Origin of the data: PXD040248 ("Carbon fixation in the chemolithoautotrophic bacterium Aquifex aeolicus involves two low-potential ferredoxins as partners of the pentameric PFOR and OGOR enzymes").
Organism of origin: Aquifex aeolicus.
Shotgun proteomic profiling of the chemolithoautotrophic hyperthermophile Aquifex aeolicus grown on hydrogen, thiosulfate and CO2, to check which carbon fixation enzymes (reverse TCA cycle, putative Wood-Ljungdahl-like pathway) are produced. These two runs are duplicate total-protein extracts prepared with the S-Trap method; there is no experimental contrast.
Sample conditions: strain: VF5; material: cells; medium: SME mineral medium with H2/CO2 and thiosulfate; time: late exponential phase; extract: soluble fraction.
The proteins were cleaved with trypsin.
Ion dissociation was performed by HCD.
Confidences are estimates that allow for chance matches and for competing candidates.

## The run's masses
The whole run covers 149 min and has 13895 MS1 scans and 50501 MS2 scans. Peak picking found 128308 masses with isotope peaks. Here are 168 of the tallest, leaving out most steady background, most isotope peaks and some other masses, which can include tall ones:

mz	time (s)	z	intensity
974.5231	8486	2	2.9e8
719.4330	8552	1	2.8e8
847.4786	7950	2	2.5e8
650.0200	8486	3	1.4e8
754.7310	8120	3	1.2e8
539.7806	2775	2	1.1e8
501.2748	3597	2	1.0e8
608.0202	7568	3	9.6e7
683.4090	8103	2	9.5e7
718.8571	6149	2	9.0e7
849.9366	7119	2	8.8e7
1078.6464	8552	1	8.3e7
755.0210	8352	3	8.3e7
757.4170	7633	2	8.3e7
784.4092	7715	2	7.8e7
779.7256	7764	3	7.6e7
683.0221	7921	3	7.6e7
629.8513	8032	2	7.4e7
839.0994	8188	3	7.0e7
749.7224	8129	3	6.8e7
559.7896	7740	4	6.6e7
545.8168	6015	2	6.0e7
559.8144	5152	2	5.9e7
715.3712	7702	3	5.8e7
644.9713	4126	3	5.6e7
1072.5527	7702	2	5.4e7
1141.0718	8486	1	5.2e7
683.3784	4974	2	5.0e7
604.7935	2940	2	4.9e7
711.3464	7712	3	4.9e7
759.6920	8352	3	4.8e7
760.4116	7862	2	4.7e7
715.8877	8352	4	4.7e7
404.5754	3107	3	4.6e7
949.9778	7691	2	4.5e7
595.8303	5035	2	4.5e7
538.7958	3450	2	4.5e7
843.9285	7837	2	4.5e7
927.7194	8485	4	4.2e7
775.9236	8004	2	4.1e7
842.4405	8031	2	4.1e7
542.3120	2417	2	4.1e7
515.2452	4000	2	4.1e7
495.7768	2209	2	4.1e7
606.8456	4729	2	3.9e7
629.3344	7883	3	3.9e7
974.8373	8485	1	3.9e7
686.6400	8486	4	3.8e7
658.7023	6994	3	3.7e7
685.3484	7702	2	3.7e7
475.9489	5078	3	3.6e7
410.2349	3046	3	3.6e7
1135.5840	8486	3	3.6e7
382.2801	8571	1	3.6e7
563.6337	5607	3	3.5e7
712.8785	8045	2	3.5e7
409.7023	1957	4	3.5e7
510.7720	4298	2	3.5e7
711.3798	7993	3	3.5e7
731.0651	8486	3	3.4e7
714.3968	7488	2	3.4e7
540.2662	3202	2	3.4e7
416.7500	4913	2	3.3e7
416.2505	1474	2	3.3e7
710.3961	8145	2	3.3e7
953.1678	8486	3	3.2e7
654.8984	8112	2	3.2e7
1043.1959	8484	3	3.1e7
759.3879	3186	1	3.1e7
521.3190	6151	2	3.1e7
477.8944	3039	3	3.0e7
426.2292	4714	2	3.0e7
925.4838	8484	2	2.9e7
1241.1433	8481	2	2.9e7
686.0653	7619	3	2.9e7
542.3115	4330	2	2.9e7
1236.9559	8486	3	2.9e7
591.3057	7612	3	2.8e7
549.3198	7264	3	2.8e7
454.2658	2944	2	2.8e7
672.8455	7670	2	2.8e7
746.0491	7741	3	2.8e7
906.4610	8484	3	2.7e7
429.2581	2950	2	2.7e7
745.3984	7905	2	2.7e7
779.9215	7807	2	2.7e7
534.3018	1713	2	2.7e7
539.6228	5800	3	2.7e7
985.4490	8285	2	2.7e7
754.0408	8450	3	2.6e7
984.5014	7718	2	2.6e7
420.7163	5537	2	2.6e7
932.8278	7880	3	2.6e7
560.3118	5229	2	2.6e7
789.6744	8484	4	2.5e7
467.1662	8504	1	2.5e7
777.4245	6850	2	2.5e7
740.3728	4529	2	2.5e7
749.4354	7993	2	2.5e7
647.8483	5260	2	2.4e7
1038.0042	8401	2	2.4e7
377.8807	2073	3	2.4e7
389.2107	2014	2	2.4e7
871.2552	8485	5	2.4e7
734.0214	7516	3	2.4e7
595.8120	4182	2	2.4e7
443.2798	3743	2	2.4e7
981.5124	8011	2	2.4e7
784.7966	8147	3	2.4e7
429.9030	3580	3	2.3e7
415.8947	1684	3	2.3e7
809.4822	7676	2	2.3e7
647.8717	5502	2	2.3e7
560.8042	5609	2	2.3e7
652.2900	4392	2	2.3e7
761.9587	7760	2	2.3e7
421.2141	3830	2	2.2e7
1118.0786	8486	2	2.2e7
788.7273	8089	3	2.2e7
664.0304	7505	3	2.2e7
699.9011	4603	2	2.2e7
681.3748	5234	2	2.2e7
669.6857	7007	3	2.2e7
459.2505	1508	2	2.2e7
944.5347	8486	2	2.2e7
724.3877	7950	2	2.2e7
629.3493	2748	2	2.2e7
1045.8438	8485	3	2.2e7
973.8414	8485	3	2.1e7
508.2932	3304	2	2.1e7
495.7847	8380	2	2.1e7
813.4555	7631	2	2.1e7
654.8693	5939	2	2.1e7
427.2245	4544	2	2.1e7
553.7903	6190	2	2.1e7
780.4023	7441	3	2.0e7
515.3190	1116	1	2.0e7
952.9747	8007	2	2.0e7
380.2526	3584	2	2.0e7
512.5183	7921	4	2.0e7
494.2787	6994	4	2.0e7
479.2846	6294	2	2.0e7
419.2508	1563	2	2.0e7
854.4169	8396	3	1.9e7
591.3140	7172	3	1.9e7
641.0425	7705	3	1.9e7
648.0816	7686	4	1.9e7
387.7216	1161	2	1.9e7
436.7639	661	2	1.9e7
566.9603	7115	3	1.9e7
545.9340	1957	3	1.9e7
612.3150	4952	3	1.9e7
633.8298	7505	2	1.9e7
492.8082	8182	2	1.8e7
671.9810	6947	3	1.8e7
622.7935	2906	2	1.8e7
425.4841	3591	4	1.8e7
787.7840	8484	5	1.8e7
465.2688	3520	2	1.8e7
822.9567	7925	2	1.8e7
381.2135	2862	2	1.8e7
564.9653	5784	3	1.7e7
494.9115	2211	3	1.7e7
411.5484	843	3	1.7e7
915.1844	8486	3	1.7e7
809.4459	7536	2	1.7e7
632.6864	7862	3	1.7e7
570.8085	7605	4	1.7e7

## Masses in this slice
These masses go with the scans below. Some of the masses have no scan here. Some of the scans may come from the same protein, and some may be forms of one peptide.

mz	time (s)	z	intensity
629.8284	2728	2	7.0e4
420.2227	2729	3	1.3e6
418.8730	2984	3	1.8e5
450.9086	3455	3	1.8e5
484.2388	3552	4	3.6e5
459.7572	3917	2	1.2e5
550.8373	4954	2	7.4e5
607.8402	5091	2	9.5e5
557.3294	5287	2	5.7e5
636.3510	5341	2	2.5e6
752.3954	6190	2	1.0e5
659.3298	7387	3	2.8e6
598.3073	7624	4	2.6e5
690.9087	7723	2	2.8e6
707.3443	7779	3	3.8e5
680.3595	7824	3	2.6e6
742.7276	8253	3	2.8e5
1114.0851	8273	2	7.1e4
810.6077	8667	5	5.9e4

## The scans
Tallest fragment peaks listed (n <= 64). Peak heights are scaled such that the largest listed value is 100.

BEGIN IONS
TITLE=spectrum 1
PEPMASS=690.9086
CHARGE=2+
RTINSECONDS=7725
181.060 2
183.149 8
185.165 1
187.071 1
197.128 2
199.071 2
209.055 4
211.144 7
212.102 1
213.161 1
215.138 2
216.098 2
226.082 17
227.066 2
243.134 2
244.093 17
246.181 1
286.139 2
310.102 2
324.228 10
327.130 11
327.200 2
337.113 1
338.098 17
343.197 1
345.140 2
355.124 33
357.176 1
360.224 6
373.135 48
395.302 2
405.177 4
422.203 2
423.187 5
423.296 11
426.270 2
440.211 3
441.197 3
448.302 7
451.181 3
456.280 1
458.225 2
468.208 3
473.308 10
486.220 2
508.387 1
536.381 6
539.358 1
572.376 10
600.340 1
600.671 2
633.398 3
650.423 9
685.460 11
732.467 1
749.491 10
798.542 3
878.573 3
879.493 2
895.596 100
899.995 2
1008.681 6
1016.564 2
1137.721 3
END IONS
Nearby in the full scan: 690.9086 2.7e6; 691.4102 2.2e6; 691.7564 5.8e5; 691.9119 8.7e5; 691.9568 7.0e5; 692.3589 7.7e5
Likeliest peptide: ENEIPIIVLNVK
Confidence: 0.99
Fragment assignments: [(183.149, "internal-IP-CO"), (185.165, "internal-IV-CO"), (211.144, "internal-IP"), (213.161, "internal-IV"), (215.138, "internal-EI-CO"), (216.098, "a2"), (226.082, "b2-H2O"), (227.066, "b2-NH3"), (243.134, "internal-EI"), (244.093, "b2"), (246.181, "y2"), (324.228, "internal-IPI"), (327.200, "internal-VLN"), (343.197, "y3-NH3"), (345.140, "a3"), (355.124, "b3-H2O"), (357.176, "internal-NEI"), (360.224, "y3"), (373.135, "b3"), (423.296, "internal-PIIV"), (426.270, "internal-VLNV"), (448.302, "y8++"), (456.280, "y4-NH3"), (458.225, "a4"), (468.208, "b4-H2O"), (473.308, "y4"), (486.220, "b4"), (536.381, "internal-PIIVL"), (572.376, "y5"), (650.423, "internal-PIIVLN"), (685.460, "y6"), (798.542, "y7"), (878.573, "y8-NH3"), (895.596, "y8"), (1008.681, "y9"), (1137.721, "y10")]

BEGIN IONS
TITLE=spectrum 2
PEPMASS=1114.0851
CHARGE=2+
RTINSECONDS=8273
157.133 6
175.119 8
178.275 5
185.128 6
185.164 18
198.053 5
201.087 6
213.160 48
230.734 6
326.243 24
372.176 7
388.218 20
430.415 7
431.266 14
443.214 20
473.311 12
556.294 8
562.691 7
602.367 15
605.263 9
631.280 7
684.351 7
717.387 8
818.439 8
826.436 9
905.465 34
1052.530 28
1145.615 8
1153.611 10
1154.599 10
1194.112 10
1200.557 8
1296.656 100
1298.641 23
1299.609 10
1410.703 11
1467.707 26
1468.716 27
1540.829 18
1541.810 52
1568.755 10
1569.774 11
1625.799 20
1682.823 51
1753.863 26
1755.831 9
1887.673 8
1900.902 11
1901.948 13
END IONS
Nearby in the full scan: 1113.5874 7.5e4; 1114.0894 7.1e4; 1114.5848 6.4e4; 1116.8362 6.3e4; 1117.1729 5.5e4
Likeliest peptide: IVIFAGGTGNPFFSTDTAAALR at M+1
Confidence: 0.99
Fragment assignments: [(157.133, "internal-AL-CO"), (175.119, "y1"), (185.128, "internal-AL"), (185.164, "a2"), (213.160, "b2"), (326.243, "b3"), (431.266, "internal-VIFA"), (473.311, "b4"), (602.367, "y6"), (717.387, "y7"), (818.439, "y8"), (905.465, "y9"), (1052.530, "y10"), (1296.656, "y12"), (1410.703, "y13"), (1467.707, "y14"), (1468.716, "y14 isotope"), (1568.755, "y15"), (1625.799, "y16"), (1682.823, "y17"), (1753.863, "y18"), (1900.902, "y19")]

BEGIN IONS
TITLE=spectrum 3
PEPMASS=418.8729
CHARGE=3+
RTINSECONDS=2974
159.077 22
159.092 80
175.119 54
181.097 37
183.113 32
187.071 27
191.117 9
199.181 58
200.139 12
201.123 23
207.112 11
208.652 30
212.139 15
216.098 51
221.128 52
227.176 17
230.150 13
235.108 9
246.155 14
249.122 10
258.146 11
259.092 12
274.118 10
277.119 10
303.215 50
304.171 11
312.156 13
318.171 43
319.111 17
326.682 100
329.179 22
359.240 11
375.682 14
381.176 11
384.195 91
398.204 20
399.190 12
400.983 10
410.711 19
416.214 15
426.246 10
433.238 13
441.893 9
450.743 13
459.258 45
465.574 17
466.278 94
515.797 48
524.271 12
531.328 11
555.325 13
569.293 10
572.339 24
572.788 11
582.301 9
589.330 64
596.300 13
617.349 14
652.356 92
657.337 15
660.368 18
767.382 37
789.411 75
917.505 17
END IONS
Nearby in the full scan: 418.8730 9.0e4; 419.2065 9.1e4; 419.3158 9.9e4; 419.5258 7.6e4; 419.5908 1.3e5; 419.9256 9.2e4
Likeliest peptide: no peptide assigned

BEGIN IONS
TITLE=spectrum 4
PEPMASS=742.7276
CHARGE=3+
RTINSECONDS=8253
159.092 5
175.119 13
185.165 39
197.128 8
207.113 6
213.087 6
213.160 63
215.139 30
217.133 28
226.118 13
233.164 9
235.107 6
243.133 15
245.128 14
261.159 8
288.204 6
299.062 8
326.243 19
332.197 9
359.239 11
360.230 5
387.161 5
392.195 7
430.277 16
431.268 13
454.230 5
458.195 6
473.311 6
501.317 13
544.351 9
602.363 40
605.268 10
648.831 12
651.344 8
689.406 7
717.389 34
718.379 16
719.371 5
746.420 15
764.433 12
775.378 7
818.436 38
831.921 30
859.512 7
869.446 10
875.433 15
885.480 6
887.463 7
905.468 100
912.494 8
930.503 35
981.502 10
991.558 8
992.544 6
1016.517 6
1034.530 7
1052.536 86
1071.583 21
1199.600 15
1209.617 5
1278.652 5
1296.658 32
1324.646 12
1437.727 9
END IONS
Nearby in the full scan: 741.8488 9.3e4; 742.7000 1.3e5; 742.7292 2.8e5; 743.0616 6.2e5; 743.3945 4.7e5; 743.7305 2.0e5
Likeliest peptide: IVIFAGGTGNPFFSTDTAAALR
Confidence: 0.90
Fragment assignments: [(175.119, "y1"), (185.165, "a2"), (207.113, "internal-FS-CO"), (213.160, "b2"), (217.133, "internal-PF-CO"), (233.164, "internal-IF-CO"), (235.107, "internal-FS"), (245.128, "internal-PF"), (261.159, "internal-IF"), (288.204, "y2"), (326.243, "b3"), (332.197, "internal-IFA"), (359.239, "y3"), (360.230, "internal-VIF"), (392.195, "internal-PFF"), (430.277, "y4"), (431.268, "internal-VIFA"), (473.311, "b4"), (501.317, "y5"), (544.351, "b5"), (602.363, "y6"), (648.831, "y12++"), (717.389, "y7"), (818.436, "y8"), (887.463, "y9-H2O"), (905.468, "y9"), (912.494, "b10-H2O"), (930.503, "b10"), (1034.530, "y10-H2O"), (1052.536, "y10"), (1199.600, "y11"), (1278.652, "y12-H2O"), (1296.658, "y12")]

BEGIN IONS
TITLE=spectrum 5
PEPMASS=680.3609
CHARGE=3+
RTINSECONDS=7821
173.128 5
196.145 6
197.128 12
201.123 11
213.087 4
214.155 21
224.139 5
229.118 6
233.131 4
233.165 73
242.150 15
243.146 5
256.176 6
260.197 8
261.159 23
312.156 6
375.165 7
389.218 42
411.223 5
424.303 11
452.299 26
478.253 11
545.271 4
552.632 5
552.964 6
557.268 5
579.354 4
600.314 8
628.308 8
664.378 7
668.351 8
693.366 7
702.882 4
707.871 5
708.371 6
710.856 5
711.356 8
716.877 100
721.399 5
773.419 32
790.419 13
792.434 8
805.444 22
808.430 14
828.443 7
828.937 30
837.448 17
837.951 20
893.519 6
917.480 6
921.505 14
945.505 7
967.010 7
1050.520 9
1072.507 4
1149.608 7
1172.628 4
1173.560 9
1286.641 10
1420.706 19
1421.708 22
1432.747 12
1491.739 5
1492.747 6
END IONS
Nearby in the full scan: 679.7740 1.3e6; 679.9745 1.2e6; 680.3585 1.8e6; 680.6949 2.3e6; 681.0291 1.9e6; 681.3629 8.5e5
Likeliest peptide: none found

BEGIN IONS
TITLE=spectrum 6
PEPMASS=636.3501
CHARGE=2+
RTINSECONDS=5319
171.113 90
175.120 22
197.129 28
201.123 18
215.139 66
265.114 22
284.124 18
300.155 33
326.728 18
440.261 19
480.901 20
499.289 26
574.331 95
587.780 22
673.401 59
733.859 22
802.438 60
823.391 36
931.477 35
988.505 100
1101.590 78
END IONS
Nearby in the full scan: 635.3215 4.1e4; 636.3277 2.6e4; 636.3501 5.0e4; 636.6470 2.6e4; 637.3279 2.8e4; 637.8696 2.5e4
Likeliest peptide: AVLGEEVGSVVRG
Confidence: 0.99
Fragment assignments: [(171.113, "b2"), (300.155, "internal-LGE"), (574.331, "y6"), (673.401, "y7"), (802.438, "y8"), (931.477, "y9"), (988.505, "y10"), (1101.590, "y11")]

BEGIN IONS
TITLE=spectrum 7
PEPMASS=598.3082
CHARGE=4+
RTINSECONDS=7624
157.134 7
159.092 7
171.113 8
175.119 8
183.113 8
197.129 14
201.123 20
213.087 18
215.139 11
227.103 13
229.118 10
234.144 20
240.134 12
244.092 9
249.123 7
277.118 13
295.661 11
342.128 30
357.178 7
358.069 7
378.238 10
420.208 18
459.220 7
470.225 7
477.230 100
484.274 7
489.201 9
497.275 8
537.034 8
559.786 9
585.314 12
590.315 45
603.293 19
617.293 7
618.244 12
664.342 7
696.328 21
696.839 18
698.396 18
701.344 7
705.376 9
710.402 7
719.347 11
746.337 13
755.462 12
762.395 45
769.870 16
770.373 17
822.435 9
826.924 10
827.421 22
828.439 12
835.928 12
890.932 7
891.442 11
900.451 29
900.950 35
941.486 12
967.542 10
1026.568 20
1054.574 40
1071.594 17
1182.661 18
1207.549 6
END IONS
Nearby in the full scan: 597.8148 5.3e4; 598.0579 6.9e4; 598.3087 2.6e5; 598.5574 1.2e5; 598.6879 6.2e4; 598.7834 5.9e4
Likeliest peptide: LREWLENIKPEDFEIGGEKS at M+1
Confidence: 0.99
Fragment assignments: [(159.092, "W immonium"), (171.113, "internal-IG"), (227.103, "internal-PE"), (234.144, "y2"), (244.092, "internal-EN"), (249.123, "internal-FE-CO"), (277.118, "internal-FE"), (295.661, "y6++"), (342.128, "internal-PED"), (357.178, "internal-LEN"), (420.208, "y4"), (459.220, "y5-H2O"), (470.225, "internal-KPED"), (477.230, "y5"), (489.201, "internal-PEDF"), (585.314, "b4"), (590.315, "y6"), (618.244, "internal-PEDFE"), (698.396, "b5"), (701.344, "y7-H2O"), (762.395, "b12++"), (826.924, "b13-H2O++"), (827.421, "b13-NH3++"), (835.928, "b13++"), (891.442, "b14-H2O++"), (900.451, "b14++"), (900.950, "b14++ isotope"), (941.486, "b7"), (1026.568, "a8"), (1054.574, "b8"), (1182.661, "b9"), (1207.549, "y11")]

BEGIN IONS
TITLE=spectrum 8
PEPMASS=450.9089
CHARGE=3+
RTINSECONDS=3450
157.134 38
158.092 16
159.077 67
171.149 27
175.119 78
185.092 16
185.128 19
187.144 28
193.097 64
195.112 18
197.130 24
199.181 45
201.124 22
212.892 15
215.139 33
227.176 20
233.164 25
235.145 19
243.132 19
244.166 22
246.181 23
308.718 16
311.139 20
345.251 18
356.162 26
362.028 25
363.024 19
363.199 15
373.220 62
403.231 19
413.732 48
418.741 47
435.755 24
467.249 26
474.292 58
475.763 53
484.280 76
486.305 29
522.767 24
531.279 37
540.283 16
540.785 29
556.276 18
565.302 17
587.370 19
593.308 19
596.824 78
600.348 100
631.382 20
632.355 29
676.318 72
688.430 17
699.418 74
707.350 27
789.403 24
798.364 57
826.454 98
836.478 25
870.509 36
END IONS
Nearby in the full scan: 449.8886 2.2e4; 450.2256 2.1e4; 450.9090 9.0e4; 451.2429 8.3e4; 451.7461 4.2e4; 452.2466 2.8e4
Likeliest peptide: SALENHVNIPTR
Confidence: 0.99
Fragment assignments: [(158.092, "y1-NH3"), (159.077, "b2"), (175.119, "y1"), (235.145, "y4-NH3++"), (244.166, "a3"), (373.220, "y3"), (418.741, "y7++"), (467.249, "y8-NH3++"), (475.763, "y8++"), (486.305, "y4"), (531.279, "y9-H2O++"), (540.283, "y9++"), (596.824, "y10++"), (600.348, "y5"), (699.418, "y6"), (836.478, "y7")]

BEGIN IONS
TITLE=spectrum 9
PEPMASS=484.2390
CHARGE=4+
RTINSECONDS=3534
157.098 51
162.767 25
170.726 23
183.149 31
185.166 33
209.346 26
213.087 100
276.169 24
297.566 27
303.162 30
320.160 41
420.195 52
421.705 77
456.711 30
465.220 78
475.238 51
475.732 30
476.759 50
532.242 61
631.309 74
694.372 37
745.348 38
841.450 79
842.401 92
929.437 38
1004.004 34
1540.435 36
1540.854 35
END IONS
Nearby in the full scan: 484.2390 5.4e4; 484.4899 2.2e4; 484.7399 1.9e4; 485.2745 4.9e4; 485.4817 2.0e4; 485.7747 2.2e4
Likeliest peptide: no confident match

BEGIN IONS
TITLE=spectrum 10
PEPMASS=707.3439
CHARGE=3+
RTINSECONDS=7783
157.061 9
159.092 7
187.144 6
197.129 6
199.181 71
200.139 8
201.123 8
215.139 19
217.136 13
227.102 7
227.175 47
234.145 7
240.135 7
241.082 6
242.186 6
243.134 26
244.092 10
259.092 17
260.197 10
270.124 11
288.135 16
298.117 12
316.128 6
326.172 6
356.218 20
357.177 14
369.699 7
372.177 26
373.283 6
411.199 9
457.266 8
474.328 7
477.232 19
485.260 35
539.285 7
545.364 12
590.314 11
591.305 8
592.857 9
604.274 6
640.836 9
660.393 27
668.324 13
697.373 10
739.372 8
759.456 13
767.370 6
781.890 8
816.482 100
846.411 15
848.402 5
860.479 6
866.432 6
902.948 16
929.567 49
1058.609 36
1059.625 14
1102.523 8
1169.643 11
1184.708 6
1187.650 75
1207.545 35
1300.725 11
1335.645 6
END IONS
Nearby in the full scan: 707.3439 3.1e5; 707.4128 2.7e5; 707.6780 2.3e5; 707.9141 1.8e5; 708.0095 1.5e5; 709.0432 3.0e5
Likeliest peptide: EWLENIKPEDFEIGGEKS
Confidence: 0.99
Fragment assignments: [(159.092, "W immonium"), (234.145, "y2"), (288.135, "a2"), (298.117, "b2-H2O"), (316.128, "b2"), (411.199, "b3-H2O"), (477.232, "y5"), (590.314, "y6"), (604.274, "y11++"), (668.324, "y12++"), (767.370, "b6-H2O"), (781.890, "y14++"), (846.411, "y15++"), (848.402, "y8-H2O"), (866.432, "y8"), (902.948, "y16++"), (1207.545, "y11"), (1335.645, "y12")]
Probably co-isolated: ILEELGVDATILK [z=2] - b2 227.175, y2 260.197, b3 356.218, y3 373.283, y4 474.328, b4 485.260, y5 545.364, y6 660.393, y7 759.456, y8 816.482, y9 929.567, y10 1058.609, y11 1187.650

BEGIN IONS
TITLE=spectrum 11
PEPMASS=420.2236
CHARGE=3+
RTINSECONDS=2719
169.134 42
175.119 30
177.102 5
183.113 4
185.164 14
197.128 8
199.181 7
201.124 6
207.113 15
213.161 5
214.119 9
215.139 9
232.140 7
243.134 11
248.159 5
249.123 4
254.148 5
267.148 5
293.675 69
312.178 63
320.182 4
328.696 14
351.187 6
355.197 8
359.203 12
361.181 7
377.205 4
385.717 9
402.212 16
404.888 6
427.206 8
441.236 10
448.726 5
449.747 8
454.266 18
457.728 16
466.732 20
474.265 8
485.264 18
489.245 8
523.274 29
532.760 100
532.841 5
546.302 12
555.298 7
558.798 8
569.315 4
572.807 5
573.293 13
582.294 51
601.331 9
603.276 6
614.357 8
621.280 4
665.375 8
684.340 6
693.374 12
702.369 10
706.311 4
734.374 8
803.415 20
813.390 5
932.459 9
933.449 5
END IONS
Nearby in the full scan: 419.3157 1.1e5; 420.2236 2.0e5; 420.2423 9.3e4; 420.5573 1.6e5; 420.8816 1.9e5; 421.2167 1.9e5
Likeliest peptide: GGVIETFKDHR
Confidence: 0.99
Fragment assignments: [(175.119, "y1"), (214.119, "b3"), (312.178, "y2"), (402.212, "y6++"), (427.206, "y3"), (457.728, "y7-H2O++"), (466.732, "y7++"), (523.274, "y8++"), (555.298, "y4"), (572.807, "y9++"), (702.369, "y5"), (803.415, "y6"), (932.459, "y7")]

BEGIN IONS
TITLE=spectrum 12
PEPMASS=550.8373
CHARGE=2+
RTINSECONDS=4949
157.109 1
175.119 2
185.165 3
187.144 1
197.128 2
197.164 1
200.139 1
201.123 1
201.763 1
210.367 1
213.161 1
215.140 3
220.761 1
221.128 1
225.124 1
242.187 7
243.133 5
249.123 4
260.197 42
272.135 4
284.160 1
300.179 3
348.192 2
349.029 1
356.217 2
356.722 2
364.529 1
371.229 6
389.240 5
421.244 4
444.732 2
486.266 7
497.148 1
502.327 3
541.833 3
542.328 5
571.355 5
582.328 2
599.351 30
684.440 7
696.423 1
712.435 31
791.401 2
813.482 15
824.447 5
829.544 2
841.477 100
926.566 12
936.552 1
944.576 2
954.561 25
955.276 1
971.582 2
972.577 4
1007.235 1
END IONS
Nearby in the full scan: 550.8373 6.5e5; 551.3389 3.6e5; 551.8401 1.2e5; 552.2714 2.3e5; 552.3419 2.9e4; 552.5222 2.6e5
Likeliest peptide: unknown

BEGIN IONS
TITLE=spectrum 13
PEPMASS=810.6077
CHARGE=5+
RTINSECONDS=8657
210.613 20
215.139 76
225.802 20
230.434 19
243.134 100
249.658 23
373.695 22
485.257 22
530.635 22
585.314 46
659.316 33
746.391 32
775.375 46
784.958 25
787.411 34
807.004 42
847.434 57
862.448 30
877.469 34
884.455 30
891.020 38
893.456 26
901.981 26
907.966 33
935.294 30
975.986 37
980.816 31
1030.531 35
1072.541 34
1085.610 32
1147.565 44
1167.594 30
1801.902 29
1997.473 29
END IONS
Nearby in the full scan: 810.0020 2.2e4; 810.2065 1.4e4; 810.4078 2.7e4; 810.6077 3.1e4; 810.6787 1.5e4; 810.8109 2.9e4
Likeliest peptide: not identified

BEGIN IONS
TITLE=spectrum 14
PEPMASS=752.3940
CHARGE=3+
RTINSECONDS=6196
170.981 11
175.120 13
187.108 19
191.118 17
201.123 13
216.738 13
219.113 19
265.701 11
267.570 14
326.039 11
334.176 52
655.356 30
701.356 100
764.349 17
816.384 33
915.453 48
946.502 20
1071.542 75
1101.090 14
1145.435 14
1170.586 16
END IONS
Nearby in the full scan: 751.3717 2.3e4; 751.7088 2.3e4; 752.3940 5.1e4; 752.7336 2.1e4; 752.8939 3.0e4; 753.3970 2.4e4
Likeliest peptide: unidentified

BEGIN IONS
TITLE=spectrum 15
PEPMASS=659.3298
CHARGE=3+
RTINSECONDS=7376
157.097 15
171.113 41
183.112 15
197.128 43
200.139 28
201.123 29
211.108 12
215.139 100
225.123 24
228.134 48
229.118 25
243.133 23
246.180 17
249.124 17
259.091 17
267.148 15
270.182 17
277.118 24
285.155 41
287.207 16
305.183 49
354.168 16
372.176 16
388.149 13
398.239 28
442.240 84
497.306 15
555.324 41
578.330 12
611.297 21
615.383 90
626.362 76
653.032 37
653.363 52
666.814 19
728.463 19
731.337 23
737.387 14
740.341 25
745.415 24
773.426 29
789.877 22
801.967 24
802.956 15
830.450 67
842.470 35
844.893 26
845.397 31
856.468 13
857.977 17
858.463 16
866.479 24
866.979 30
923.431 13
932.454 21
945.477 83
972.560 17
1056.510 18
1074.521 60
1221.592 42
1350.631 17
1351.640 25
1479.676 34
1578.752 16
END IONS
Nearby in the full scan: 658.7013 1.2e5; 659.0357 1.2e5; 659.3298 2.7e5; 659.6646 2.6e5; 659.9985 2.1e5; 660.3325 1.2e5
Likeliest peptide: LGVQVEEFEDGFAIHGTK
Confidence: 0.99
Fragment assignments: [(157.097, "internal-GV"), (171.113, "b2"), (200.139, "internal-VQ-CO"), (201.123, "internal-VE-CO"), (211.108, "internal-VE-H2O"), (228.134, "internal-VQ"), (229.118, "internal-VE"), (249.124, "internal-EF-CO"), (259.091, "internal-EE"), (270.182, "b3"), (277.118, "internal-EF"), (285.155, "internal-GVQ"), (305.183, "y3"), (398.239, "b4"), (442.240, "y4"), (497.306, "b5"), (555.324, "y5"), (611.297, "y11++"), (666.814, "y12-H2O++"), (731.337, "y13-H2O++"), (737.387, "b7-H2O"), (740.341, "y13++"), (773.426, "y7"), (789.877, "y14++"), (830.450, "y8"), (844.893, "y15-H2O++"), (845.397, "y15-NH3++"), (923.431, "y17-NH3++"), (945.477, "y9"), (1056.510, "y10-H2O"), (1074.521, "y10"), (1221.592, "y11"), (1350.631, "b12"), (1351.640, "b12 isotope"), (1479.676, "y13"), (1578.752, "y14")]

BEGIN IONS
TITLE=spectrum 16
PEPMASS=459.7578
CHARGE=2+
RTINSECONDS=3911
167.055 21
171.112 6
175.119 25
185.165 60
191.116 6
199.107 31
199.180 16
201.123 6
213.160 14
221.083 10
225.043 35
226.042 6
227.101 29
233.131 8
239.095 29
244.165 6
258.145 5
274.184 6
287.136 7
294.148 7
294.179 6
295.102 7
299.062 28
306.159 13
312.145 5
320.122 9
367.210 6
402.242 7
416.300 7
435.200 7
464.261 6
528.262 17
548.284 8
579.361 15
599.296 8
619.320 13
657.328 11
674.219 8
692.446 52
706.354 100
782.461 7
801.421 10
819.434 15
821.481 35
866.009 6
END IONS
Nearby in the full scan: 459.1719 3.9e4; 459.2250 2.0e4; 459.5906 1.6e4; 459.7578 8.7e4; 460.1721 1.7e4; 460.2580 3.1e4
Likeliest peptide: VLSAIEMR
Confidence: 0.99
Fragment assignments: [(175.119, "y1"), (185.165, "a2"), (213.160, "b2"), (306.159, "y2"), (435.200, "y3"), (548.284, "y4"), (619.320, "y5"), (706.354, "y6"), (801.421, "y7-H2O"), (819.434, "y7")]

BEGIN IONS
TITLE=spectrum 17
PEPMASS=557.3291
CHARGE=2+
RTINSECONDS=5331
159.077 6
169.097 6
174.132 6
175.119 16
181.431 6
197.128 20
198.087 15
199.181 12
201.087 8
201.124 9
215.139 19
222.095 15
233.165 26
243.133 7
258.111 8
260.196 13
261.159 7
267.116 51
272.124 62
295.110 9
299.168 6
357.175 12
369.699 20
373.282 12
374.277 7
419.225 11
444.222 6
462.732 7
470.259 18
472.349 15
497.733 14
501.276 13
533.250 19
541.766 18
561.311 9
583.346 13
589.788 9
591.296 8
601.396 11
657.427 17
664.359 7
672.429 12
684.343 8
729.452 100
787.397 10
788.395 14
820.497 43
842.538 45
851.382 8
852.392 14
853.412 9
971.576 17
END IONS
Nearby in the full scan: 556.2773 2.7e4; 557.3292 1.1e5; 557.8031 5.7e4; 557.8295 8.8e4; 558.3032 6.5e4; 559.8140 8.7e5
Likeliest peptide: AAEIGAEVLIK
Confidence: 0.99
Fragment assignments: [(260.196, "y2"), (272.124, "b3"), (357.175, "internal-GAEV"), (373.282, "y3"), (472.349, "y4"), (601.396, "y5"), (672.429, "y6"), (729.452, "y7"), (842.538, "y8"), (971.576, "y9")]

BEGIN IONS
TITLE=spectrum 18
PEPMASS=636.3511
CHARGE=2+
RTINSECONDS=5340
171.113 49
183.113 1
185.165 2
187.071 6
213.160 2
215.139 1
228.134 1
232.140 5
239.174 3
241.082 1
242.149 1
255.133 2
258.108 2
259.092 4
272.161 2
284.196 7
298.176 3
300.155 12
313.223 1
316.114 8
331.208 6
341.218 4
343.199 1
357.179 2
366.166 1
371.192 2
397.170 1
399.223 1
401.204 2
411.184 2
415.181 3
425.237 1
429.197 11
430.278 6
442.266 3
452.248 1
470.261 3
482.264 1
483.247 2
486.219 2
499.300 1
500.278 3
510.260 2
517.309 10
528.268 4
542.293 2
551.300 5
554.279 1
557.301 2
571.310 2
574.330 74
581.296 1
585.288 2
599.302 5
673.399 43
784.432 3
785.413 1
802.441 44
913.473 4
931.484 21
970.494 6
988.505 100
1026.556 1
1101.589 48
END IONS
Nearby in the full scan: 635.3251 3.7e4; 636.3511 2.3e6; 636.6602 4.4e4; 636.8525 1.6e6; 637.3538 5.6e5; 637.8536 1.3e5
The same precursor as scan 6 and at about the same time. The peaks in common include that scan's b2, y6, y7, y8, y9, y10 and y11.
Likeliest peptide: AVLGEEVGSVVRG
Confidence: 0.99
Fragment assignments: [(171.113, "b2"), (185.165, "internal-VL-CO"), (187.071, "internal-GE"), (213.160, "internal-VL"), (232.140, "y2"), (241.082, "internal-EE-H2O"), (259.092, "internal-EE"), (284.196, "b3"), (300.155, "internal-LGE"), (313.223, "a4"), (316.114, "internal-GEE"), (331.208, "y3"), (341.218, "b4"), (343.199, "internal-VGSV"), (399.223, "internal-VLGE"), (415.181, "internal-GEEV"), (429.197, "internal-LGEE"), (430.278, "y4"), (442.266, "a5"), (452.248, "b5-H2O"), (470.261, "b5"), (499.300, "y5-H2O"), (500.278, "y5-NH3"), (517.309, "y5"), (542.293, "y11-H2O++"), (551.300, "y11++"), (557.301, "y6-NH3"), (571.310, "a6"), (574.330, "y6"), (581.296, "b6-H2O"), (599.302, "b6"), (673.399, "y7"), (784.432, "y8-H2O"), (785.413, "y8-NH3"), (802.441, "y8"), (913.473, "y9-H2O"), (931.484, "y9"), (970.494, "y10-H2O"), (988.505, "y10"), (1101.589, "y11")]

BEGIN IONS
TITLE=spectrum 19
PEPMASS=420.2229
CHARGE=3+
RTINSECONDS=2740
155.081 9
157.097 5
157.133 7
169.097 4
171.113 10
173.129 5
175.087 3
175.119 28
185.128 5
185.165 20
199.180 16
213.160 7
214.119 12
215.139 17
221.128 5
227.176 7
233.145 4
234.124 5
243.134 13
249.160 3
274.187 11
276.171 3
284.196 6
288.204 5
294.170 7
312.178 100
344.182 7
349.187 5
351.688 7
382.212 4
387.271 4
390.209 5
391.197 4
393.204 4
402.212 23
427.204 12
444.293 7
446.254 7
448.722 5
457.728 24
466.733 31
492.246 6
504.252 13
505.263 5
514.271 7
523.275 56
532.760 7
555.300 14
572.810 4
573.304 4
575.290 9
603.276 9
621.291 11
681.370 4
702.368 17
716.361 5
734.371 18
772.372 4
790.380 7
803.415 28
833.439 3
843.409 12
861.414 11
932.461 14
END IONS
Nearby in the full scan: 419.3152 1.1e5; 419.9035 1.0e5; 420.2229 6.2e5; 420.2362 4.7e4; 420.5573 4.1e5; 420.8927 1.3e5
The same precursor as scan 11 and at about the same time. Shared peaks include scan 11's y4, y5, y6, y6++, y7, y7++, y8++ and y9++.
Likeliest peptide: GGVIETFKDHR
Confidence: 0.99
Fragment assignments: [(157.097, "internal-GV"), (175.119, "y1"), (185.165, "internal-VI-CO"), (213.160, "internal-VI"), (214.119, "b3"), (215.139, "internal-IE-CO"), (243.134, "internal-IE"), (276.171, "internal-FK"), (294.170, "y2-H2O"), (312.178, "y2"), (344.182, "internal-IET"), (349.187, "y8+++"), (351.688, "y5++"), (382.212, "y9+++"), (391.197, "internal-FKD"), (393.204, "y6-H2O++"), (402.212, "y6++"), (427.204, "y3"), (457.728, "y7-H2O++"), (466.733, "y7++"), (492.246, "internal-TFKD"), (514.271, "y8-H2O++"), (523.275, "y8++"), (555.300, "y4"), (572.810, "y9++"), (702.368, "y5"), (803.415, "y6"), (932.461, "y7")]
Probably co-isolated: AVLIAGGTANNTR [z=3] - b2 171.113, b3 284.196, y3 390.209, y4 504.252, y5 575.290, y8 790.380, y9 861.414

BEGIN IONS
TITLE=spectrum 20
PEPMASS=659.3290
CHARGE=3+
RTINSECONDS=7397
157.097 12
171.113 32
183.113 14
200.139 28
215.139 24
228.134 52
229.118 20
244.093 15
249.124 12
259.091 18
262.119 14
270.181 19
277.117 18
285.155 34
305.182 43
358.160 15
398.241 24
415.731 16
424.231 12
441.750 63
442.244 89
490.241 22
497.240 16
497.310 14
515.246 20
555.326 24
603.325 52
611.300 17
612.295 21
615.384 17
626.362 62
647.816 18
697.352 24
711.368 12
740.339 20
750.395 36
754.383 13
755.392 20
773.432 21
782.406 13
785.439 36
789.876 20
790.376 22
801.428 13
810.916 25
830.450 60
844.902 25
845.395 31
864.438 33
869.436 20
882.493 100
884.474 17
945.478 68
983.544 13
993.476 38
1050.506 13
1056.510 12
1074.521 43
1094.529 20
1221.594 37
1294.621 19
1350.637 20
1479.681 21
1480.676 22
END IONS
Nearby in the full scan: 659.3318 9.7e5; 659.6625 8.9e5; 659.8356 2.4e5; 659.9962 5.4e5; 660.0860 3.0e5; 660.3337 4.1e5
The same precursor as scan 15 and at about the same time. The peaks in common include that scan's y8, y9, y10, y11, y11++, y13, y13++ and y14++.
Likeliest peptide: LGVQVEEFEDGFAIHGTK
Confidence: 0.99
Fragment assignments: [(157.097, "internal-GV"), (171.113, "b2"), (200.139, "internal-VQ-CO"), (228.134, "internal-VQ"), (229.118, "internal-VE"), (249.124, "internal-EF-CO"), (259.091, "internal-EE"), (270.181, "b3"), (277.117, "internal-EF"), (285.155, "internal-GVQ"), (305.182, "y3"), (358.160, "internal-VEE"), (398.241, "b4"), (415.731, "y8++"), (424.231, "y4-H2O"), (442.244, "y4"), (497.310, "b5"), (555.326, "y5"), (611.300, "y11++"), (626.362, "b6"), (740.339, "y13++"), (755.392, "b7"), (773.432, "y7"), (789.876, "y14++"), (790.376, "y14++ isotope"), (830.450, "y8"), (844.902, "y15-H2O++"), (845.395, "y15-NH3++"), (945.478, "y9"), (1056.510, "y10-H2O"), (1074.521, "y10"), (1221.594, "y11"), (1350.637, "b12"), (1479.681, "y13"), (1480.676, "y13 isotope")]

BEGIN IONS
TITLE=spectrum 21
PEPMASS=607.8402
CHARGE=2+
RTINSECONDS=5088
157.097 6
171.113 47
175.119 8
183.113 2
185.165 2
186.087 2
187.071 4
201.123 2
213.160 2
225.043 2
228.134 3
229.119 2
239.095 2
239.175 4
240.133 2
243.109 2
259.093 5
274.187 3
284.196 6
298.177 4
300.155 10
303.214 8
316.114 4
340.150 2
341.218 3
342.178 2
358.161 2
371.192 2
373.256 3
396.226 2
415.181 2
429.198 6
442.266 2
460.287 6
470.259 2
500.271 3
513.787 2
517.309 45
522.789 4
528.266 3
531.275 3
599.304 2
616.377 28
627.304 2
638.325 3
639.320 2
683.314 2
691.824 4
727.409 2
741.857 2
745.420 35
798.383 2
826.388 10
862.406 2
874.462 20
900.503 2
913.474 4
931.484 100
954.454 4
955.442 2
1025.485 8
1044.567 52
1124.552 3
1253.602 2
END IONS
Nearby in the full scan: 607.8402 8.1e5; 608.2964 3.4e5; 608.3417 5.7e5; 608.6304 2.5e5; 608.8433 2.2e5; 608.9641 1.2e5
Compared with scan 6, this peptide measures about 57.02 Da lighter. Shared peaks include scan 6's b2. Moved by the same mass: that scan's y6 to 517.309 (y5 here), y7 to 616.377 (y6 here), y8 to 745.420 (y7 here), y9 to 874.462 (y8 here), y10 to 931.484 (y9 here).
Likeliest peptide: AVLGEEVGSVVR
Confidence: 0.99
Fragment assignments: [(171.113, "b2"), (175.119, "y1"), (185.165, "internal-VL-CO"), (187.071, "internal-GE"), (201.123, "internal-EV-CO"), (213.160, "internal-VL"), (229.119, "internal-EV"), (259.093, "internal-EE"), (274.187, "y2"), (284.196, "b3"), (300.155, "internal-LGE"), (316.114, "internal-GEE"), (340.150, "internal-EEV-H2O"), (341.218, "b4"), (358.161, "internal-EEV"), (373.256, "y3"), (415.181, "internal-GEEV"), (429.198, "internal-LGEE"), (442.266, "a5"), (460.287, "y4"), (470.259, "b5"), (513.787, "y10-H2O++"), (517.309, "y5"), (522.789, "y10++"), (599.304, "b6"), (616.377, "y6"), (727.409, "y7-H2O"), (745.420, "y7"), (874.462, "y8"), (913.474, "y9-H2O"), (931.484, "y9"), (1044.567, "y10")]
Probably co-isolated: VGANVEEVAQGMGYDKR [z=3] - b2 157.097, b3 228.134, y2 303.214, b4 342.178, y5 638.325, y7 826.388, y9 1025.485, y10 1124.552, y11 1253.602

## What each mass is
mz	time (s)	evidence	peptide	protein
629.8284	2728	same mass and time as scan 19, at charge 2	GGVIETFKDHR	aroA
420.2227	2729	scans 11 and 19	GGVIETFKDHR	aroA
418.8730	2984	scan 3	unknown	-
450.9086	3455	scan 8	SALENHVNIPTR	pyrH
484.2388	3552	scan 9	unknown	-
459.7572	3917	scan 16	VLSAIEMR	pyrH
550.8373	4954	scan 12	unknown	-
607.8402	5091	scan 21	AVLGEEVGSVVR	pyrH
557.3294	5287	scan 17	AAEIGAEVLIK	pyrH
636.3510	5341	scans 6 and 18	AVLGEEVGSVVRG	pyrH
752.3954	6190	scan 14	unknown	-
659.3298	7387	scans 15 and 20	LGVQVEEFEDGFAIHGTK	aroA
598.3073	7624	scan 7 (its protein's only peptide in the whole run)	LREWLENIKPEDFEIGGEKS at M+1	BFN domain-containing protein (O66637) (rests on one peptide)
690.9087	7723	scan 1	ENEIPIIVLNVK	pyrH
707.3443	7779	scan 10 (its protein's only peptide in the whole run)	EWLENIKPEDFEIGGEKS	BFN domain-containing protein (O66637) (rests on one peptide)
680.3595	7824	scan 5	unknown	-
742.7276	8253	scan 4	IVIFAGGTGNPFFSTDTAAALR	pyrH
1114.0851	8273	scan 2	IVIFAGGTGNPFFSTDTAAALR at M+1	pyrH
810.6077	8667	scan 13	unknown	-

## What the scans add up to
- Scans 1, 2, 4, 6, 8, 16, 17, 18 and 21: 7 peptides of Uridylate kinase (pyrH, O66929). These scans cover residues 91-110, 130-162, 209-220 and 228-240 of its 240 residues.
- Scans 7 and 10: 2 peptides of BFN domain-containing protein (aq_283, O66637). These scans cover residues 146-165 of its 165 residues.
- Scans 11, 15, 19 and 20: 2 peptides of 3-phosphoshikimate 1-carboxyvinyltransferase (aroA, O67494). These scans cover residues 359-376 and 380-390 of its 431 residues.